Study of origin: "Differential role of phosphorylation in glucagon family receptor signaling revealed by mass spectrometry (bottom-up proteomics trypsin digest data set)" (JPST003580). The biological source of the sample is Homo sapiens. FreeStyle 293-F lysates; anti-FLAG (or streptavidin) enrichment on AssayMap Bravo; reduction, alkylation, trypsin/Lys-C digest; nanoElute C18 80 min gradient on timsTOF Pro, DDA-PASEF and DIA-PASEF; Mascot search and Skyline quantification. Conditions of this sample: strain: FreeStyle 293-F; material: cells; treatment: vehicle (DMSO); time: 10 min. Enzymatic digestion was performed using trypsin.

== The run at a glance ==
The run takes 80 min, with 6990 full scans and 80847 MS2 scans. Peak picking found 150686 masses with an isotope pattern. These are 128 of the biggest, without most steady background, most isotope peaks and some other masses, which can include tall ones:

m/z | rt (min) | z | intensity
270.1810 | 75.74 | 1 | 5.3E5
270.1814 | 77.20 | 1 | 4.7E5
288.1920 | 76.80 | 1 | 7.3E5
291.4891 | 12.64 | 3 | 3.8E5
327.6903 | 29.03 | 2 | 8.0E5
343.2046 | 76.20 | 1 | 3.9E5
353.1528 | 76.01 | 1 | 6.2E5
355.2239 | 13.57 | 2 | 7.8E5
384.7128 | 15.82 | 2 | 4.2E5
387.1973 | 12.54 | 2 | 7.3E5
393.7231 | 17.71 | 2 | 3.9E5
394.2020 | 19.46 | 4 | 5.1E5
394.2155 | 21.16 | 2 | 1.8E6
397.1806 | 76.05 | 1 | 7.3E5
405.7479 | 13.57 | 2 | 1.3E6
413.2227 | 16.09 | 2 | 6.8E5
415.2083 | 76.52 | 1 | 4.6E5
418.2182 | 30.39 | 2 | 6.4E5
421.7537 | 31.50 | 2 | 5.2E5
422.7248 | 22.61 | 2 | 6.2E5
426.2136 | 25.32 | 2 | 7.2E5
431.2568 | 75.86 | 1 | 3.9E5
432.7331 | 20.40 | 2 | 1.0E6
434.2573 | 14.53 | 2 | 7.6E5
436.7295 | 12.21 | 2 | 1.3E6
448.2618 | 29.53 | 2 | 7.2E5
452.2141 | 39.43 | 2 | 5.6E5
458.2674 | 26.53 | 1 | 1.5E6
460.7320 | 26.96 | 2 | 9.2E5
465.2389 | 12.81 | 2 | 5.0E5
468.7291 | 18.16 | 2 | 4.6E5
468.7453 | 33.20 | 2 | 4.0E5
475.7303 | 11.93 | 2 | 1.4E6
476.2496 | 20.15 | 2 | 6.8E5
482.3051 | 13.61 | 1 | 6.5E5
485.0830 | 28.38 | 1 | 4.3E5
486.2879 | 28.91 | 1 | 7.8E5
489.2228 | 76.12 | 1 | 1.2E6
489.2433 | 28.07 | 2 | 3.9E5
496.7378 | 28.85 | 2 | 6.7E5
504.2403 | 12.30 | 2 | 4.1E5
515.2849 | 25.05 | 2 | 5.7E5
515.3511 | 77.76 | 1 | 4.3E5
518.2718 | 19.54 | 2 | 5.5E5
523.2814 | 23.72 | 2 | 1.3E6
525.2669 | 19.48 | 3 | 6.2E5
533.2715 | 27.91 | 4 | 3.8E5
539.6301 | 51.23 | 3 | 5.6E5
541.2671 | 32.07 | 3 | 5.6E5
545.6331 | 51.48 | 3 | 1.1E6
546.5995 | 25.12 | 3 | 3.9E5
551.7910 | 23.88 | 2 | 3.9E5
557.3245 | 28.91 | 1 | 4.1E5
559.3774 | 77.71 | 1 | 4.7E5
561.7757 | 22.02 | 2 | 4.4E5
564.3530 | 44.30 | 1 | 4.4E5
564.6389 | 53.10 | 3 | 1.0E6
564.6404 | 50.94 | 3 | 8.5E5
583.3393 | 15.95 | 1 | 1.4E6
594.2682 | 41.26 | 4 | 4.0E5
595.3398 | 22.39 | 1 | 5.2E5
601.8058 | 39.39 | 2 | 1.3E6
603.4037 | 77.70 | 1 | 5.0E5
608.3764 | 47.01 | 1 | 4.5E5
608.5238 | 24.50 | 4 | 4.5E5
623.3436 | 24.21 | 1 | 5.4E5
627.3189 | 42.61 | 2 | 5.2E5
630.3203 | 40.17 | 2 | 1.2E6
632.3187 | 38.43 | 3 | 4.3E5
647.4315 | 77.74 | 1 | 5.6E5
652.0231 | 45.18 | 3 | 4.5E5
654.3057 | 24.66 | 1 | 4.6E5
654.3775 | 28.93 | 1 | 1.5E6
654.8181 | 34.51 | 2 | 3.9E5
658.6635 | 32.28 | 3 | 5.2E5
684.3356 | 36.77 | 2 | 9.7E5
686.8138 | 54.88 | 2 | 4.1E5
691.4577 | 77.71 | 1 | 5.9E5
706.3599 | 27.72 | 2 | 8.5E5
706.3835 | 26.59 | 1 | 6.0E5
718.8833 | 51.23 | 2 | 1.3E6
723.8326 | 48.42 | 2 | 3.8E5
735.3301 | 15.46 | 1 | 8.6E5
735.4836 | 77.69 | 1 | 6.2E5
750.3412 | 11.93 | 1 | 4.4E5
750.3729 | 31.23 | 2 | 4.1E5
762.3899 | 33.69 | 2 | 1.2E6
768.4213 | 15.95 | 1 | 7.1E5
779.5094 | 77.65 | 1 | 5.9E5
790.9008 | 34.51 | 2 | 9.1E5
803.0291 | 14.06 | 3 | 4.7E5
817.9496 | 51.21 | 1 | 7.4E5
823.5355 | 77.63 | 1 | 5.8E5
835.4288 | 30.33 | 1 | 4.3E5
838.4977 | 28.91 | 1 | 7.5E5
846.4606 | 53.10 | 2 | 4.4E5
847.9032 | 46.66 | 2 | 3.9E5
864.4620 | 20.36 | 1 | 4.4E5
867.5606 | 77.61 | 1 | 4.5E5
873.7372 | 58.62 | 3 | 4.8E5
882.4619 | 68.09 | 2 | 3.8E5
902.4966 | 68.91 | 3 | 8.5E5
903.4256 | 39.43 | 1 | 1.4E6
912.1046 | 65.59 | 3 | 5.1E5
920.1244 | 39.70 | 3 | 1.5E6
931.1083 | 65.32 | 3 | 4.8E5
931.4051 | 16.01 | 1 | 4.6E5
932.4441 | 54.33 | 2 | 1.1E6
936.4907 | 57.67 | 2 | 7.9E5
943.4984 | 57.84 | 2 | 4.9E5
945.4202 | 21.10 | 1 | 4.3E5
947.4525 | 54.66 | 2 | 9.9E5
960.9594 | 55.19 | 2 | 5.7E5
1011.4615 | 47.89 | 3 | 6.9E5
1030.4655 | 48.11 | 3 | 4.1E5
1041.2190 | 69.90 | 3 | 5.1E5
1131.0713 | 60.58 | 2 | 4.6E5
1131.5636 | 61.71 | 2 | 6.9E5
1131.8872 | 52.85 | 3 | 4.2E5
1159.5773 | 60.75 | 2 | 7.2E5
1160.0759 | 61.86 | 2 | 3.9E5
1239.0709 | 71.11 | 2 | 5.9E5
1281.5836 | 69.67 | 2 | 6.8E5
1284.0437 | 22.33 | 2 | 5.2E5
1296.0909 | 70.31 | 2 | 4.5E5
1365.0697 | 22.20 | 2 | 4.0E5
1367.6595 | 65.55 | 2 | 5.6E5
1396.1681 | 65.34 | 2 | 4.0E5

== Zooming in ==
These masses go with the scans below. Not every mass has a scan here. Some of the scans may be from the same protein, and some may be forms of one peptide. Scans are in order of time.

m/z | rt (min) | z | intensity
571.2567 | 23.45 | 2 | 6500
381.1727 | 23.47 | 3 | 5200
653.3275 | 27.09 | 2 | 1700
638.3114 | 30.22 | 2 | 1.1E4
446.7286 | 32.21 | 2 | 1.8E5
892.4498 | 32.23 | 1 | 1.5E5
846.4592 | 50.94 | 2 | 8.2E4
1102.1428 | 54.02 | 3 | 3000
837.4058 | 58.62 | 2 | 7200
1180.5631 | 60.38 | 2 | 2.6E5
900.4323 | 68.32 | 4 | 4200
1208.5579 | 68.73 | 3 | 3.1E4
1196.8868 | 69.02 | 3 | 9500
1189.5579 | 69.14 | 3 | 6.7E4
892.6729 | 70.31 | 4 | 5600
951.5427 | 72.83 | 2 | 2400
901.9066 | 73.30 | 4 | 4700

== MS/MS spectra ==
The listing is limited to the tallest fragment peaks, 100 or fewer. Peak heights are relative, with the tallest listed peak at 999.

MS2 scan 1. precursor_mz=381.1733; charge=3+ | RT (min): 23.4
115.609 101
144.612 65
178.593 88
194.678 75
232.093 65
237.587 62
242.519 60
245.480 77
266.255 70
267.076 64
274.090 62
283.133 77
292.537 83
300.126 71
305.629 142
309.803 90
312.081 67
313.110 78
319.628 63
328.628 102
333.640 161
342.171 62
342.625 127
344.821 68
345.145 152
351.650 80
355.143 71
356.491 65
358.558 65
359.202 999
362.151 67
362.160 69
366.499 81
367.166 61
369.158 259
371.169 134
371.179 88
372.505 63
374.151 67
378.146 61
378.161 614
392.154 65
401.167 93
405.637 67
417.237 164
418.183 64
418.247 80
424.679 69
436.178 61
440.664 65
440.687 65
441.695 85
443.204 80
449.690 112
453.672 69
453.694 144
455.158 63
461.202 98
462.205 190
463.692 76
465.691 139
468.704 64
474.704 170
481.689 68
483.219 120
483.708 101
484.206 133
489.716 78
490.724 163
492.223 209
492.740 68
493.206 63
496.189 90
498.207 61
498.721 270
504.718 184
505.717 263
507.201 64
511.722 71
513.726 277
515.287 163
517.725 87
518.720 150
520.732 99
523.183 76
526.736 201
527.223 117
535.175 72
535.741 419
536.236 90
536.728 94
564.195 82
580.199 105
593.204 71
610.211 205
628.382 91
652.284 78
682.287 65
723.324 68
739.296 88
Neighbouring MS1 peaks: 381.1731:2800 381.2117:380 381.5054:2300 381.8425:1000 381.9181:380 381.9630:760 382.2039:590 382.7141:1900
Top candidate: ASTLESGVPSR, carrying a calcium ion in place of two protons (+37.947 Da) at an undetermined site
Confidence in the match: 0.90
Could also be: none
Matched peaks:
y(3): 359.202
y(10)^2: 535.741
y(9)^2: 492.223
y(10)-H2O^2: 526.736
y(5): 515.287
y(9)-H2O^2: 483.219
y(10)-NH3^2: 527.223
y(9)-NH3^2: 483.708
y(8)^2: 441.695
y(3)-NH3: 342.171

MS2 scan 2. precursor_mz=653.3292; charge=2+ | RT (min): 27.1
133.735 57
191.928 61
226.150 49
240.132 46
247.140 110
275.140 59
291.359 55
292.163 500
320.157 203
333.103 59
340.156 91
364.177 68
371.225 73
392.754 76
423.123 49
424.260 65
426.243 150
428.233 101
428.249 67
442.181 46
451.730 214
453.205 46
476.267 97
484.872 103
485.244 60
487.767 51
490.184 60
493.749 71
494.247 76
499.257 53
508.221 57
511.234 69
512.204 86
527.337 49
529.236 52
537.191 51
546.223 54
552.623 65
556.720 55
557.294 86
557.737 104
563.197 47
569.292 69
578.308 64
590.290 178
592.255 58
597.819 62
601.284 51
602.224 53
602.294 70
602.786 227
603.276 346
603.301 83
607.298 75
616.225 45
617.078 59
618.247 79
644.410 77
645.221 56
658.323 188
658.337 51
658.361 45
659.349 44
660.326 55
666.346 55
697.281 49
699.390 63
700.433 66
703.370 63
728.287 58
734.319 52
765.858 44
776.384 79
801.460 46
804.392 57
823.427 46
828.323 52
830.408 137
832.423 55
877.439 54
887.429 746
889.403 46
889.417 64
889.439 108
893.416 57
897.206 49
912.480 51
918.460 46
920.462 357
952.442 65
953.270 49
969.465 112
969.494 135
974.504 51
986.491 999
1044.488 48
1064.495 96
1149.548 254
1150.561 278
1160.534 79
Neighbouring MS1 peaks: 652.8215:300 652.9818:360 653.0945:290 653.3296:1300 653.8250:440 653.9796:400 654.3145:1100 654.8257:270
Top candidate: [Carbamidomethyl]-VYVGNLGNNGNK
Confidence in the match: 0.80
Could also be: none
Matched peaks:
y(10): 986.491
y(9): 887.429
a(2): 292.163
y(6): 603.276
y(11)+i: 1150.561
y(11): 1149.548
b(2): 320.157
b(5): 590.290
y(8): 830.408
y(10)-NH3: 969.465
y(10)^2+i: 494.247
y(10)^2: 493.749
b(6): 703.370
y(10)-NH3^2: 485.244
y(5)-NH3: 529.236

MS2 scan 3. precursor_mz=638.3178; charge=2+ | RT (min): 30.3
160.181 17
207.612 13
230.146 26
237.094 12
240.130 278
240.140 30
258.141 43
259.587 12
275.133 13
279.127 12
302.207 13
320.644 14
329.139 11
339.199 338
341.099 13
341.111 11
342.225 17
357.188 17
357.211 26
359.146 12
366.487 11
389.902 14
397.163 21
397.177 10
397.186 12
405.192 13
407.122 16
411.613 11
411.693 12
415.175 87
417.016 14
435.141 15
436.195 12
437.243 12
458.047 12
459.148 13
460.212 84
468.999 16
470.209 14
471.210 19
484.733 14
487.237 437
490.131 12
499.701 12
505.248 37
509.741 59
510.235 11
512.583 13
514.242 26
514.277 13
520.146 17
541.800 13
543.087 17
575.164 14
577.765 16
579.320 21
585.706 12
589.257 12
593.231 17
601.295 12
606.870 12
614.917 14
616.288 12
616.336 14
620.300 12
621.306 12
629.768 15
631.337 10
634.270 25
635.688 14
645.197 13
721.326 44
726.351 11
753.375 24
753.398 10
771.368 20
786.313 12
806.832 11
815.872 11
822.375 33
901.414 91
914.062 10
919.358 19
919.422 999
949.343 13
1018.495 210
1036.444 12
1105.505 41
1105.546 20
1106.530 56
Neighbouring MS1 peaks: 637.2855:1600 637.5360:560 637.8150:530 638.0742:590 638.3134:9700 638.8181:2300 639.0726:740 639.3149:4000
Top candidate: unassigned

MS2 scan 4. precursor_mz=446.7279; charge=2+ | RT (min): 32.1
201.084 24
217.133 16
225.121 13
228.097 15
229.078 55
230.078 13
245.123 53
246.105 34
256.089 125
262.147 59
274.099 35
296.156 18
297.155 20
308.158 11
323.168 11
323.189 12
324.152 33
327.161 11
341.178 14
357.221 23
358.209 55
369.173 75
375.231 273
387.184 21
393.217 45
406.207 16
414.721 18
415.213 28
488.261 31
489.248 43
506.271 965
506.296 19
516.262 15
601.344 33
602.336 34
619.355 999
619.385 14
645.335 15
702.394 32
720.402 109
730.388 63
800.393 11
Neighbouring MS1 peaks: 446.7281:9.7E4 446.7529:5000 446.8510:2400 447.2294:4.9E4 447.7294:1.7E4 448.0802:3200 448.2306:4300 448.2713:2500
Top candidate: [Carbamidomethyl]-DTLMISR
Confidence in the match: 0.85
Could also be: none
Matched peaks:
y(5): 619.355
y(4): 506.271
y(3): 375.231
b(2)-H2O: 256.089
y(6): 720.402
b(3)-H2O: 369.173
y(2): 262.147
y(3)-NH3: 358.209
y(2)-NH3: 245.123
y(4)-NH3: 489.248
b(2): 274.099
a(2): 246.105
y(5)-NH3: 602.336
y(5)-H2O: 601.344
y(6)-H2O: 702.394
y(4)-H2O: 488.261
y(3)-H2O: 357.221
b(3): 387.184

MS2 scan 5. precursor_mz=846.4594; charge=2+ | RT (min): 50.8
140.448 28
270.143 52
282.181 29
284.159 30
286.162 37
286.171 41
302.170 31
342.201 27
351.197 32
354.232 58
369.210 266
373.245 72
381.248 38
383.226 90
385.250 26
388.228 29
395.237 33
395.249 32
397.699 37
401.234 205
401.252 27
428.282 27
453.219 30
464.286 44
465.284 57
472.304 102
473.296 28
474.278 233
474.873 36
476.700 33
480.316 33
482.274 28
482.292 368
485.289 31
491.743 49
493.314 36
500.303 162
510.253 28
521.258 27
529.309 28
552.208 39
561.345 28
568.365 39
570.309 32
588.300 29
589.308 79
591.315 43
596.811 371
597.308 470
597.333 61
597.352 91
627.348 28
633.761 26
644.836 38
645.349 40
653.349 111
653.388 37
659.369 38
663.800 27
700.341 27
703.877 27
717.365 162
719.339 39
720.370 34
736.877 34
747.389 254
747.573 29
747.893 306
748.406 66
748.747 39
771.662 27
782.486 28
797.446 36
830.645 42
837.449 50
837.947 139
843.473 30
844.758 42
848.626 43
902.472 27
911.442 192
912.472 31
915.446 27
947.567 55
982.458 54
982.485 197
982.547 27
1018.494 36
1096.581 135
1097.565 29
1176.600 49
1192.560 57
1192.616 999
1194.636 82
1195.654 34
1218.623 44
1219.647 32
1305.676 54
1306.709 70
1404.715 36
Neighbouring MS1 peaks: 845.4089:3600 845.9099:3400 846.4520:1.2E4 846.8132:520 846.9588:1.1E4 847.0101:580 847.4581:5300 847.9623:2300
Top candidate: no peptide assigned

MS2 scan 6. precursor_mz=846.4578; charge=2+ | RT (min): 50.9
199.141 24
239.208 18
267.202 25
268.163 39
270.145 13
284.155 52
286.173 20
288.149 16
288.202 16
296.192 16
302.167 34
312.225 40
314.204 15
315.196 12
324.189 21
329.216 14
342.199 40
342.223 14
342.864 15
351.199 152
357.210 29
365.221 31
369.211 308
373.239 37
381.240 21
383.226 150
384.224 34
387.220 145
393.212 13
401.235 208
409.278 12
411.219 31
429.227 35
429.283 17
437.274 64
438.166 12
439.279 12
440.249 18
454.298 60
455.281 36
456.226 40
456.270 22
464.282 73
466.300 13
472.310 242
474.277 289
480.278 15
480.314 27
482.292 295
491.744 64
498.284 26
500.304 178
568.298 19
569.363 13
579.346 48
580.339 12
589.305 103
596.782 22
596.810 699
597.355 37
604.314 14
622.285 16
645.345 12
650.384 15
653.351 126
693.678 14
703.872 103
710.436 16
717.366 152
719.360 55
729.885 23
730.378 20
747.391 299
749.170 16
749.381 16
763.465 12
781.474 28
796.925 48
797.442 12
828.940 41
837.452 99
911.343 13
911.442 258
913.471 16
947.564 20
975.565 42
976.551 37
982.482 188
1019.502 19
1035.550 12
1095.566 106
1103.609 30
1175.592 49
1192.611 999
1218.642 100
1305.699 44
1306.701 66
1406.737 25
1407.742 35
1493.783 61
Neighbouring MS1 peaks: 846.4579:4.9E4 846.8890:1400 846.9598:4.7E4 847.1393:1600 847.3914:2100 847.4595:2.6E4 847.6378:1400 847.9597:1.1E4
Top candidate: not identified

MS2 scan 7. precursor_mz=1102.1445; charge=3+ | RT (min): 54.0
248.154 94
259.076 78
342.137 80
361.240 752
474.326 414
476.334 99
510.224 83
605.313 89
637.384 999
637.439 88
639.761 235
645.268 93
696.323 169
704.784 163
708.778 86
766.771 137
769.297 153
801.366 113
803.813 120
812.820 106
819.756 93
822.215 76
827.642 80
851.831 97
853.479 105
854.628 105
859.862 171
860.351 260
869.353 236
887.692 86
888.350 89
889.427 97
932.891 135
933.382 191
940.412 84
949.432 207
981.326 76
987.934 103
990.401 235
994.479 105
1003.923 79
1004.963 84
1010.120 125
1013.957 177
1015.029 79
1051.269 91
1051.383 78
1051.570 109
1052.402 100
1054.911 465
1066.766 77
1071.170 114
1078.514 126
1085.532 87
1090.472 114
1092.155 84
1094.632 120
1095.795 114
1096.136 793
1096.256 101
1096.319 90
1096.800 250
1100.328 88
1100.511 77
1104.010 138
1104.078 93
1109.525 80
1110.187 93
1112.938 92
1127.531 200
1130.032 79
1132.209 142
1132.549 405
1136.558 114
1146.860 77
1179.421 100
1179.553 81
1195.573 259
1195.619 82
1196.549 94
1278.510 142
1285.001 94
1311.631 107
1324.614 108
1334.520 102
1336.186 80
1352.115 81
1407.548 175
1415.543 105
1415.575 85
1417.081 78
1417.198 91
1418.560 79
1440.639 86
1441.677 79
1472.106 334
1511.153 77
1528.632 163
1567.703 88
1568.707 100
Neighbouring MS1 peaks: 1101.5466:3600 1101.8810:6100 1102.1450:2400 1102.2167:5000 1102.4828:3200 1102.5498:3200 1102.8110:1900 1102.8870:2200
Top candidate: RQDEDYDEQVEESLQDEDDNDVYILTK at M+1
Confidence in the match: 0.80
Could also be: none
Matched peaks:
y(5): 637.384
prec-NH3^3: 1096.136
y(3): 361.240
b(17)^2: 1054.911
y(4): 474.326
b(24)^2: 1472.106
b(14)-NH3^2: 860.351
y(10): 1195.573
b(10)^2: 639.761
b(16)^2: 990.401
b(11): 1407.548
b(14)-H2O^2: 859.862
b(25)^2: 1528.632
b(10): 1278.510
b(15)^2: 932.891
b(13)-NH3^2: 803.813
prec-H2O^3: 1095.795
y(11): 1324.614
b(23)^2: 1415.543
y(13)+i: 1568.707
y(2): 248.154
y(13): 1567.703
y(16)-NH3^2: 940.412
b(8): 1051.383

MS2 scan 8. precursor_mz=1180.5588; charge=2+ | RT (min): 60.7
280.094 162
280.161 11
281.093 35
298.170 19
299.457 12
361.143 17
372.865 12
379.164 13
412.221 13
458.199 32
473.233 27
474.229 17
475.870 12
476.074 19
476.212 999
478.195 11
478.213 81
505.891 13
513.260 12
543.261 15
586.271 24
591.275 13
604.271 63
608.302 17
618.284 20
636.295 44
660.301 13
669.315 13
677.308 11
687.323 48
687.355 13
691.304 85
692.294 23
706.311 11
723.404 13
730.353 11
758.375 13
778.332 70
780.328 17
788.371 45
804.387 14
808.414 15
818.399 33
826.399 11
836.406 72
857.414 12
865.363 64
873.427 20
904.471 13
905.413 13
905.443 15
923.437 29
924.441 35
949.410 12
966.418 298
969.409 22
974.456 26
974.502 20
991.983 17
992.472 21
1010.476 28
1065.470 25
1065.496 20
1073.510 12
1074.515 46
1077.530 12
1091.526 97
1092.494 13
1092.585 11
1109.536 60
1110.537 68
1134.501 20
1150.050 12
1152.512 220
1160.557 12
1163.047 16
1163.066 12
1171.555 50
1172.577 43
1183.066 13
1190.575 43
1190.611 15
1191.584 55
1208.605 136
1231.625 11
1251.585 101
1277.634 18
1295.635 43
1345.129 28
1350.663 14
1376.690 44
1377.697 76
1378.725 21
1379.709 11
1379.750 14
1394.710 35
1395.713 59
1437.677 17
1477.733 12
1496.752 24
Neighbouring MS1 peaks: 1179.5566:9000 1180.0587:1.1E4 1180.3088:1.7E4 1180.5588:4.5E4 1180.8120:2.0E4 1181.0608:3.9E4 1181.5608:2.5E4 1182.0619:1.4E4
Top candidate: QSSGLYSLSSVVSVTSSSQPVTC[Carbamidomethyl]
Confidence in the match: 0.99
Could also be: none
Matched peaks:
y(4): 476.212
y(9): 966.418
y(11): 1152.512
y(2): 280.094
b(12): 1208.605
y(12): 1251.585
b(11)-H2O: 1091.526
y(6): 691.304
b(14)-NH3: 1377.697
b(8): 836.406
y(7): 778.332
b(11)+i: 1110.537
y(8): 865.363
y(5): 604.271
b(11): 1109.536
b(12)-NH3: 1191.584
prec-H2O^2: 1171.555
b(14)-H2O: 1376.690
b(6): 636.295
b(13): 1295.635
b(14): 1394.710
b(8)-H2O: 818.399
y(4)-H2O: 458.199
b(9): 923.437
b(10): 1010.476
b(5): 473.233
y(5)-H2O: 586.271
b(10)-H2O: 992.472
b(6)-H2O: 618.284
y(11)-H2O: 1134.501
y(10): 1065.496
b(13)-H2O: 1277.634
a(6): 608.302
y(14): 1437.677
b(9)-H2O: 905.443
b(12)-H2O: 1190.611
a(8): 808.414
y(13): 1350.663
b(11)-NH3: 1092.494
y(3): 379.164
b(15)-H2O: 1477.733
b(7)-NH3: 706.311

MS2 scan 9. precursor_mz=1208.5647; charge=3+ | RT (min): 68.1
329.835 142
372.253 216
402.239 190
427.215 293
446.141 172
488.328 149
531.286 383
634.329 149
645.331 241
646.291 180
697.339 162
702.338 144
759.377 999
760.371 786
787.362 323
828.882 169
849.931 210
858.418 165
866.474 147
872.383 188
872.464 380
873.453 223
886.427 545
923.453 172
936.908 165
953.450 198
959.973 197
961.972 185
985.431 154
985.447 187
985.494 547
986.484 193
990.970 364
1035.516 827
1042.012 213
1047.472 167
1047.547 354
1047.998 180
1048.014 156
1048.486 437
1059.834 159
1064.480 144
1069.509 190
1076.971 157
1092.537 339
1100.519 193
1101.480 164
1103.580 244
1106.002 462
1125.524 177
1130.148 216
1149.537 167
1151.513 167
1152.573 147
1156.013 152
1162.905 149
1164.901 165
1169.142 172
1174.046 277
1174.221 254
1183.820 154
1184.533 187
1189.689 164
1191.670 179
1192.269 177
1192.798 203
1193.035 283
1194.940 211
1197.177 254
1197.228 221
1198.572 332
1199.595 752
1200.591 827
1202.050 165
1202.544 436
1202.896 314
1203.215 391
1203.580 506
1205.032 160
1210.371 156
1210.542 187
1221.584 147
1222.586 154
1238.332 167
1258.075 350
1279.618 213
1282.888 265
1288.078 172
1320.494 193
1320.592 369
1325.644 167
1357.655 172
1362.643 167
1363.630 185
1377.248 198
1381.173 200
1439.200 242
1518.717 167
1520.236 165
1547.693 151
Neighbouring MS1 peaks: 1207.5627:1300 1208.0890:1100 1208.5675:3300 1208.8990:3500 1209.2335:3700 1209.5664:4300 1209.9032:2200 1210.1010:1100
Top candidate: TPEVTC[Carbamidomethyl]VVVDVSQDD[Carbamidomethyl]PEVQFTWYINNEQVR
Confidence in the match: 0.45
Could also be: TPEVTC[Carbamidomethyl]VVVDVSQD[Carbamidomethyl]DPEVQFTWYINNEQVR 0.20
Matched peaks for the first candidate:
y(6): 759.377
y(8): 1035.516
b(11)+i: 1200.591
b(11): 1199.595
b(9): 985.494
b(8): 886.427
y(9)-H2O: 1203.580
prec-H2O^3: 1202.544
y(4): 531.286
y(7): 872.464
b(7): 787.362
prec-NH3^3: 1202.896
b(4): 427.215
y(5): 645.331
y(15)-NH3^2: 953.450
b(10): 1100.519
y(3): 402.239
y(15)^2: 961.972
y(16)^2: 1047.998
y(9)+i: 1222.586
y(9): 1221.584
int. PEVQFT: 702.338

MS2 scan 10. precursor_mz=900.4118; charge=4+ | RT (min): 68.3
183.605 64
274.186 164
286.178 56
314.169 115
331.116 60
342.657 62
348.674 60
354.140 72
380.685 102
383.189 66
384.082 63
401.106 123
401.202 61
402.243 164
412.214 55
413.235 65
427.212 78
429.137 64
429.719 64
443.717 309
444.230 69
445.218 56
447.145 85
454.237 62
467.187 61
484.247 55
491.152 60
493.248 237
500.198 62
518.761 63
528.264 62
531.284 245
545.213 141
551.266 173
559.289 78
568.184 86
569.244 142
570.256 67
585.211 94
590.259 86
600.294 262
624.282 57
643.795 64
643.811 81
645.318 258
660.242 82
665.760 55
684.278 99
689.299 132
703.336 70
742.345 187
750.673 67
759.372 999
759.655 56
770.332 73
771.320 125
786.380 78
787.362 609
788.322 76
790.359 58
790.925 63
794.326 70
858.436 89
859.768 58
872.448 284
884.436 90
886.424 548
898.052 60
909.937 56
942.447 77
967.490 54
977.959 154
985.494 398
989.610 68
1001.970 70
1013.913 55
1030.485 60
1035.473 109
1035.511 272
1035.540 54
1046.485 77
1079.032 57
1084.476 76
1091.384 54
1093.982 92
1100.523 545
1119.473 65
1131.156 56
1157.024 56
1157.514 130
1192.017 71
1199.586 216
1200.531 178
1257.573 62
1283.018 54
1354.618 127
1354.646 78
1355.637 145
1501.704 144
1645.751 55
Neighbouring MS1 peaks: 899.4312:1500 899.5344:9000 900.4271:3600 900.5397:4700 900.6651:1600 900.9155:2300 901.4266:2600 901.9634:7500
Top candidate: TPEVTC[Carbamidomethyl]VVVDVSQDDPEVQFTW[Dioxidation]YINNEQVR
Confidence in the match: 0.85
Could also be: none
Matched peaks:
y(6): 759.372
b(7): 787.362
b(8): 886.424
b(10): 1100.523
b(9): 985.494
y(7): 872.448
y(8): 1035.511
y(5): 645.318
y(4): 531.284
b(11): 1199.586
y(6)-NH3: 742.345
y(19)^2: 1200.531
y(2): 274.186
y(3): 402.243
y(15)^2: 977.959
y(11): 1501.704
int. VVD: 314.169
y(16)^2: 1035.473
a(8): 858.436
y(10): 1354.646
b(4): 427.212
y(17)-NH3^2: 1084.476
y(19)-NH3^2: 1192.017
int. VVVD: 413.235
b(5): 528.264
int. VDVS: 401.202
int. FTW[Dioxidation]: 467.187
y(18)^2: 1157.024
b(9)-H2O: 967.490

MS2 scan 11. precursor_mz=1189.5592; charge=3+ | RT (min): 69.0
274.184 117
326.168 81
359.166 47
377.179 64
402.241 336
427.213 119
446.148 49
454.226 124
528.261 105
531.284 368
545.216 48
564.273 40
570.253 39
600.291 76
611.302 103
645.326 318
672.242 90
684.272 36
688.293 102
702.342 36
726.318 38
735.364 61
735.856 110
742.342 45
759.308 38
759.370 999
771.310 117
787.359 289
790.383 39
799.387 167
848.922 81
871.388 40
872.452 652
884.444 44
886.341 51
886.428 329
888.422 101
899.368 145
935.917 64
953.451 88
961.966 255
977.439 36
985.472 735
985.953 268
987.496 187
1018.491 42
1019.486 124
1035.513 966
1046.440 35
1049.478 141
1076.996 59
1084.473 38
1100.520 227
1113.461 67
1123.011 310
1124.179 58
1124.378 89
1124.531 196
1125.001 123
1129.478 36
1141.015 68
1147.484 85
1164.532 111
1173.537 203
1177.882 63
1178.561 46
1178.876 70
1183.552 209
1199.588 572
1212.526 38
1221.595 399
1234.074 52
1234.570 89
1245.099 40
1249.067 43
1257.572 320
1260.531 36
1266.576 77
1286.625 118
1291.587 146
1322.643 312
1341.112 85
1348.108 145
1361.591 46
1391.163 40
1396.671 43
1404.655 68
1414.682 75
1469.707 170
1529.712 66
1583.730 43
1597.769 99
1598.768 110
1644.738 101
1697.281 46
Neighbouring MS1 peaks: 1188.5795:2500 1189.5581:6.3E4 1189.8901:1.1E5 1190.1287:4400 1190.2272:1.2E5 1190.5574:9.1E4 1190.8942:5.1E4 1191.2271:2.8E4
Against scan 10, this peptide measures about 31.96 Da lighter. Shared peaks include that scan's b(11), y(2), y(3), y(4), y(5), y(6), y(7) and y(8). Shifted by that mass, divided by the ion's charge: that scan's y(15)^2 to 961.966, y(16)^2 to 1019.486.
Top candidate: TPEVTC[Carbamidomethyl]VVVDVSQDDPEVQFTWYINNEQVR
Confidence in the match: 0.98
Could also be: none
Matched peaks:
y(6): 759.370
y(8): 1035.513
y(7): 872.452
b(11): 1199.588
y(9): 1221.595
y(4): 531.284
y(3): 402.241
b(8): 886.428
y(5): 645.326
y(10): 1322.643
b(7): 787.359
y(15)^2: 961.966
b(10): 1100.520
prec-H2O^3: 1183.552
y(11): 1469.707
y(12)^2: 799.387
y(21)^2: 1291.587
y(16)^2: 1019.486
int. PEVQ: 454.226
b(4): 427.213
b(12): 1286.625
y(2): 274.184
y(12)+i: 1598.768
b(5): 528.261
y(9)^2: 611.302
b(6): 688.293
b(15): 1644.738
y(12): 1597.769
y(20)^2+i: 1234.570
y(15)-NH3^2: 953.451
y(22)^2: 1341.112
y(13)^2: 848.922
int. PEV: 326.168
b(13): 1414.682
y(18)^2: 1141.015
b(14): 1529.712
int. QFT: 377.179
y(11)^2: 735.364
y(17)^2: 1076.996
y(20)^2: 1234.074
int. SQDD: 446.148
int. QFT-H2O: 359.166
y(6)-NH3: 742.342
b(13)-H2O: 1396.671
y(8)-NH3: 1018.491
y(12)-H2O^2: 790.383
int. PEVQFT: 702.342

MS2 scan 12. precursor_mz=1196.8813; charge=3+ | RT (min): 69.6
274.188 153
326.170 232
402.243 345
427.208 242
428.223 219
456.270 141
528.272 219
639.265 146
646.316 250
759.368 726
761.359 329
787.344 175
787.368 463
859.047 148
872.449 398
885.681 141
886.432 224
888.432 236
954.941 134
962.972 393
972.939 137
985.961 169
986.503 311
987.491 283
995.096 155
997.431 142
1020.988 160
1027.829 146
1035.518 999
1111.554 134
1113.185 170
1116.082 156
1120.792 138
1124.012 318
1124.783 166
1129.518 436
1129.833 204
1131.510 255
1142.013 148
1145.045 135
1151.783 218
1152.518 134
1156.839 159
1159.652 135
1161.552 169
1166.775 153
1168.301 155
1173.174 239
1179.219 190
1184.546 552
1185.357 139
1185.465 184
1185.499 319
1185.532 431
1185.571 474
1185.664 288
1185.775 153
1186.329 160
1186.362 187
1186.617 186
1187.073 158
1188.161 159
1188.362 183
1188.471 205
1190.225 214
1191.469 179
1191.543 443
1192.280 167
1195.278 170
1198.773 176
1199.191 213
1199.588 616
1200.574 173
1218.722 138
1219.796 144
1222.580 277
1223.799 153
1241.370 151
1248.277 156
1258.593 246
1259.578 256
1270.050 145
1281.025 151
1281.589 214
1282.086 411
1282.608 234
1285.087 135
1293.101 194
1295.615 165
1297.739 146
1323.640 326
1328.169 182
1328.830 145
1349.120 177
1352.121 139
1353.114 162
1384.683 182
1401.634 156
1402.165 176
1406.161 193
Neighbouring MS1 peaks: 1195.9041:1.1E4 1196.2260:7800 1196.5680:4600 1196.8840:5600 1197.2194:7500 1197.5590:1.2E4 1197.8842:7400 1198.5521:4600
Top candidate: TPEVTC[Carbamidomethyl]VVVDVSQDDPEVQFTWYINNEQVR with a sodium ion in place of a proton (+21.982 Da); the site is not settled
Confidence in the match: 0.40
Could also be: none
Matched peaks:
y(8): 1035.518
y(6): 759.368
y(19)^2: 1184.546
b(7): 787.368
y(7): 872.449
y(3): 402.243
int. PEV: 326.170
b(8): 886.432
y(7)-NH3^2: 428.223
b(5): 528.272
y(23)^2: 1401.634
y(2): 274.188
y(22)^2: 1352.121

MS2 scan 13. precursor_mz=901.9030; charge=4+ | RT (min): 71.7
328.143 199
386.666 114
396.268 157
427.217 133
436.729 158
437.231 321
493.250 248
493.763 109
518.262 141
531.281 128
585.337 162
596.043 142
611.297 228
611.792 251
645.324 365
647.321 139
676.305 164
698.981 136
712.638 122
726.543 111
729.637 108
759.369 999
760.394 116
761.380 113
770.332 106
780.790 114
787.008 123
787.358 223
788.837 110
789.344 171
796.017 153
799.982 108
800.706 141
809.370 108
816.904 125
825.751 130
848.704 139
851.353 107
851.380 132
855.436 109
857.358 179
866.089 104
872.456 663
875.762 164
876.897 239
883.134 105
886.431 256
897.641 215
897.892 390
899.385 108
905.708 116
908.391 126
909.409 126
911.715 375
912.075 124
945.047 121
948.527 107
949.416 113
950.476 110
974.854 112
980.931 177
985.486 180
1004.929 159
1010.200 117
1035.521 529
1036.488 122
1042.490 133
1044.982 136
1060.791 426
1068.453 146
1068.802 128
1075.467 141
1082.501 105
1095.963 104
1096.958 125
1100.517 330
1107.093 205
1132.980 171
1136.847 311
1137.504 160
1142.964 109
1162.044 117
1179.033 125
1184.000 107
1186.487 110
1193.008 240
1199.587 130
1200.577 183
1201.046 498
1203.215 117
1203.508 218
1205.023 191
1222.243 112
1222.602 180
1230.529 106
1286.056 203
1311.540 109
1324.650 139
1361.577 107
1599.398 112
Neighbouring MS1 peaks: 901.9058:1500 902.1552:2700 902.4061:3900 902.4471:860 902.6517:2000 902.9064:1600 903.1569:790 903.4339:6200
Top candidate: TPEVTC[Carbamidomethyl]VVVDVSQDDPEVQFTWYINNEQVR and a calcium ion in place of two protons (+37.947 Da), position not fixed by the fragments
Confidence in the match: 0.40
Could also be: none
Matched peaks:
y(6): 759.369
y(7): 872.456
y(8): 1035.521
prec-NH3^4+i: 897.892
y(5): 645.324
b(10): 1100.517
b(8): 886.431
y(9)^2: 611.297
b(7): 787.358
y(19)^2: 1203.508
prec-NH3^4: 897.641
b(3): 328.143
b(9): 985.486
y(15)^2: 980.931
y(7)^2: 436.729
y(8)^2: 518.262
b(4): 427.217
b(11): 1199.587
y(4): 531.281
y(7)-NH3: 855.436
b(10)-H2O: 1082.501
y(17)^2: 1095.963

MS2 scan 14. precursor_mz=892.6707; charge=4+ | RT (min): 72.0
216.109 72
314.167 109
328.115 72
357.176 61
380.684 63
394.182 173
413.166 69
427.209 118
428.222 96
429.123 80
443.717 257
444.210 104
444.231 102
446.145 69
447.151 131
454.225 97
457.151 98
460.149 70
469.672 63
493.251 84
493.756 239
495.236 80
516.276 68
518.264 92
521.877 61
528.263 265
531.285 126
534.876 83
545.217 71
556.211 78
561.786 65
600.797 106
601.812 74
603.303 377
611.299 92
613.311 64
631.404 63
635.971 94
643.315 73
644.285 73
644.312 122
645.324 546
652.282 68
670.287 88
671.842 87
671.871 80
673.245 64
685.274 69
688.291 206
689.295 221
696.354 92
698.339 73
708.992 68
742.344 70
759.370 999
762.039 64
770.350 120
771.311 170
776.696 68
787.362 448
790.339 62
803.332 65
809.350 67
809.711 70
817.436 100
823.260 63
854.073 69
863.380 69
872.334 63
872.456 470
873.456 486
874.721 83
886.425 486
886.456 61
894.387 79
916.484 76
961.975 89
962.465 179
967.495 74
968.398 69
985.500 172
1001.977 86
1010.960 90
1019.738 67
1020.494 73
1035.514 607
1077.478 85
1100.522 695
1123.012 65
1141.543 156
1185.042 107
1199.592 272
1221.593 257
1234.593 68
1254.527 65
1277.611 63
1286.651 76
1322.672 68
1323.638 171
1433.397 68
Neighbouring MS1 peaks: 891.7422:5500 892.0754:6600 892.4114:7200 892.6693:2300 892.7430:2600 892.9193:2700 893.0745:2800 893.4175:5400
Top candidate: TPEVTC[Carbamidomethyl]VVVDVSQDDPEVQFTWYINNEQVR at M+1
Confidence in the match: 0.80
Could also be: TPEVTC[Carbamidomethyl]VVVDVSQDDPEVQ[Deamidated]FTWYINNEQVR 0.05
Matched peaks for the first candidate:
y(6): 759.370
b(10): 1100.522
y(8): 1035.514
y(5): 645.324
y(7)+i: 873.456
b(8): 886.425
y(7): 872.456
b(7): 787.362
b(11): 1199.592
b(5): 528.263
y(9): 1221.593
b(6)+i: 689.295
b(6): 688.291
b(9): 985.500
y(4): 531.285
b(4): 427.209
y(5)-H2O^2: 314.167
int. DDPE: 457.151
int. PEVQ: 454.225
y(7)-NH3^2: 428.222
y(8)^2: 518.264
y(9)^2: 611.299
y(16)-NH3^2: 1010.960
y(15)^2: 961.975
b(6)-H2O: 670.287
b(9)-H2O: 967.495
y(6)-NH3: 742.344
int. EVQ: 357.176

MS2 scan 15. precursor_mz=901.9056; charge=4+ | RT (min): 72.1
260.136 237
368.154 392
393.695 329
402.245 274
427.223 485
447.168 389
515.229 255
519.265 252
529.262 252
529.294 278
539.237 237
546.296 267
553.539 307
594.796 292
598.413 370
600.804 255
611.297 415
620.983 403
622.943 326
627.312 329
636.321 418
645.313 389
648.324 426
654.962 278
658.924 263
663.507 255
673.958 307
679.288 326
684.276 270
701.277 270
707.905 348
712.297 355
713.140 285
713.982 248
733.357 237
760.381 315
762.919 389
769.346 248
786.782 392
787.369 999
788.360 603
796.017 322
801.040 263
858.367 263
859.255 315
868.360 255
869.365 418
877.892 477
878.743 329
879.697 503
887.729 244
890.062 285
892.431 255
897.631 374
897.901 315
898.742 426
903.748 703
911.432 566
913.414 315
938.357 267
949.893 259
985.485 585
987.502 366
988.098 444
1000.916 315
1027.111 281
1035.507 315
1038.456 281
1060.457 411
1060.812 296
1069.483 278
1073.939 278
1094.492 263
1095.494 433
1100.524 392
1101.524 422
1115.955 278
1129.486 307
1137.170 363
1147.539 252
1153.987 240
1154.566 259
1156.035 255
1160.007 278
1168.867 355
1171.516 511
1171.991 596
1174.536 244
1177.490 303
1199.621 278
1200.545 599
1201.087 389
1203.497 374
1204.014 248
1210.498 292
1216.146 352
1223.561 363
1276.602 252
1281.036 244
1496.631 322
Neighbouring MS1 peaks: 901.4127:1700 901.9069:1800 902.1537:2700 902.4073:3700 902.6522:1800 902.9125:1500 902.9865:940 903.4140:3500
Top candidate: TPEVTC[Carbamidomethyl]VVVDVSQDDPEVQFTWYINNEQVR plus a calcium ion in place of two protons (+37.947 Da), site not determined
Confidence in the match: 0.30
Could also be: none
Matched peaks:
b(7): 787.369
b(9): 985.485
b(4): 427.223
b(10)+i: 1101.524
y(9)^2: 611.297
b(10): 1100.524
y(19)^2: 1203.497
y(5)-H2O: 627.312
y(8): 1035.507
y(16)^2: 1038.456
y(18)^2: 1160.007
b(11): 1199.621
y(3): 402.245
b(7)-H2O: 769.346

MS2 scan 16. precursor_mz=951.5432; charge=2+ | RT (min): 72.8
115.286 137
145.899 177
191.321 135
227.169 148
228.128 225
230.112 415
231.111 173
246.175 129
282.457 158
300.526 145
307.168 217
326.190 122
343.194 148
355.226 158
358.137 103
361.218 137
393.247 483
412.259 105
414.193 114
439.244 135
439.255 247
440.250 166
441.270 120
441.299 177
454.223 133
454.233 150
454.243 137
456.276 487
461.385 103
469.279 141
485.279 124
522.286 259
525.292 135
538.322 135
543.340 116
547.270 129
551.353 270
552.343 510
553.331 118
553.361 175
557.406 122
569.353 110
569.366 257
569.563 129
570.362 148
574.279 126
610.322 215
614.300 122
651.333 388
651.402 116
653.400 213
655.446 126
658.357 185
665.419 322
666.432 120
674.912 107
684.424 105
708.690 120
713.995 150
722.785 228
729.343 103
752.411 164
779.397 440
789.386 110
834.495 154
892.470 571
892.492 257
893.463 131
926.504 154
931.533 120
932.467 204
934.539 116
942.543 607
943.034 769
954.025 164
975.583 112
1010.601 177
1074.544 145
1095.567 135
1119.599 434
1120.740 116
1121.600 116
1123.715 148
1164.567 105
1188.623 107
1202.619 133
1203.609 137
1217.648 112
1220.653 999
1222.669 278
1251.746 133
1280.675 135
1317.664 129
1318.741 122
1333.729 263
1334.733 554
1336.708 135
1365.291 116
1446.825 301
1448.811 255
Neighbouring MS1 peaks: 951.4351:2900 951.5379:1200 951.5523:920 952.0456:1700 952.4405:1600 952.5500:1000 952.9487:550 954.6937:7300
Top candidate: QTLILLTNLLQEEFVK
Confidence in the match: 0.99
Could also be: none
Matched peaks:
y(10): 1220.653
prec-NH3^2: 943.034
prec-H2O^2: 942.543
y(7): 892.470
b(5)-NH3: 552.343
b(4): 456.276
y(3): 393.247
y(6): 779.397
y(9): 1119.599
b(2): 230.112
y(5): 651.333
b(6)-NH3: 665.419
y(12): 1446.825
b(5)-H2O: 551.353
y(11): 1333.729
y(4): 522.286
b(5): 569.366
b(4)-NH3: 439.255
y(11)-H2O^2: 658.357
b(9): 1010.601
b(3): 343.194
b(10): 1123.715
y(10)-NH3: 1203.609
y(10)-H2O: 1202.619
b(11): 1251.746
y(2): 246.175

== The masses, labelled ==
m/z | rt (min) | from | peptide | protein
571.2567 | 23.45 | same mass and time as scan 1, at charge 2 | ASTLESGVPSR plus a calcium ion in place of two protons (+37.947 Da), site not determined | -
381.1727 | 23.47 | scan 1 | ASTLESGVPSR + a calcium ion in place of two protons (+37.947 Da) (site open) | -
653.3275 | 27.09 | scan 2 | [Carbamidomethyl]-VYVGNLGNNGNK (uncertain) | SRSF3, if the peptide is right
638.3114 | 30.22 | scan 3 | unknown | -
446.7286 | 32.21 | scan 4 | [Carbamidomethyl]-DTLMISR | -
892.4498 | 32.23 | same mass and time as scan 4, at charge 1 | [Carbamidomethyl]-DTLMISR | -
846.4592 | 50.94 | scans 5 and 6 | unknown | -
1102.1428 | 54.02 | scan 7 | RQDEDYDEQVEESLQDEDDNDVYILTK at M+1 (uncertain) | IPO5, if the peptide is right
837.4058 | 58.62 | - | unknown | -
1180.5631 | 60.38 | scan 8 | QSSGLYSLSSVVSVTSSSQPVTC[Carbamidomethyl] | -
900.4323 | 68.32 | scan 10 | TPEVTC[Carbamidomethyl]VVVDVSQDDPEVQFTW[Dioxidation]YINNEQVR | -
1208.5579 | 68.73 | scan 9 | TPEVTC[Carbamidomethyl]VVVDVSQDD[Carbamidomethyl]PEVQFTWYINNEQVR (only a guess) | -
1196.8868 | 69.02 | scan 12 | TPEVTC[Carbamidomethyl]VVVDVSQDDPEVQFTWYINNEQVR + a sodium ion in place of a proton (+21.982 Da) (site open) (only a guess) | -
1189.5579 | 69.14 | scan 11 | TPEVTC[Carbamidomethyl]VVVDVSQDDPEVQFTWYINNEQVR | -
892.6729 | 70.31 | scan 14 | TPEVTC[Carbamidomethyl]VVVDVSQDDPEVQFTWYINNEQVR at M+1 (uncertain) | -
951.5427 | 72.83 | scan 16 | QTLILLTNLLQEEFVK | NCAPD3
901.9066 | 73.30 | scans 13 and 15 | TPEVTC[Carbamidomethyl]VVVDVSQDDPEVQFTWYINNEQVR and a calcium ion in place of two protons (+37.947 Da), position not fixed by the fragments (only a guess) | -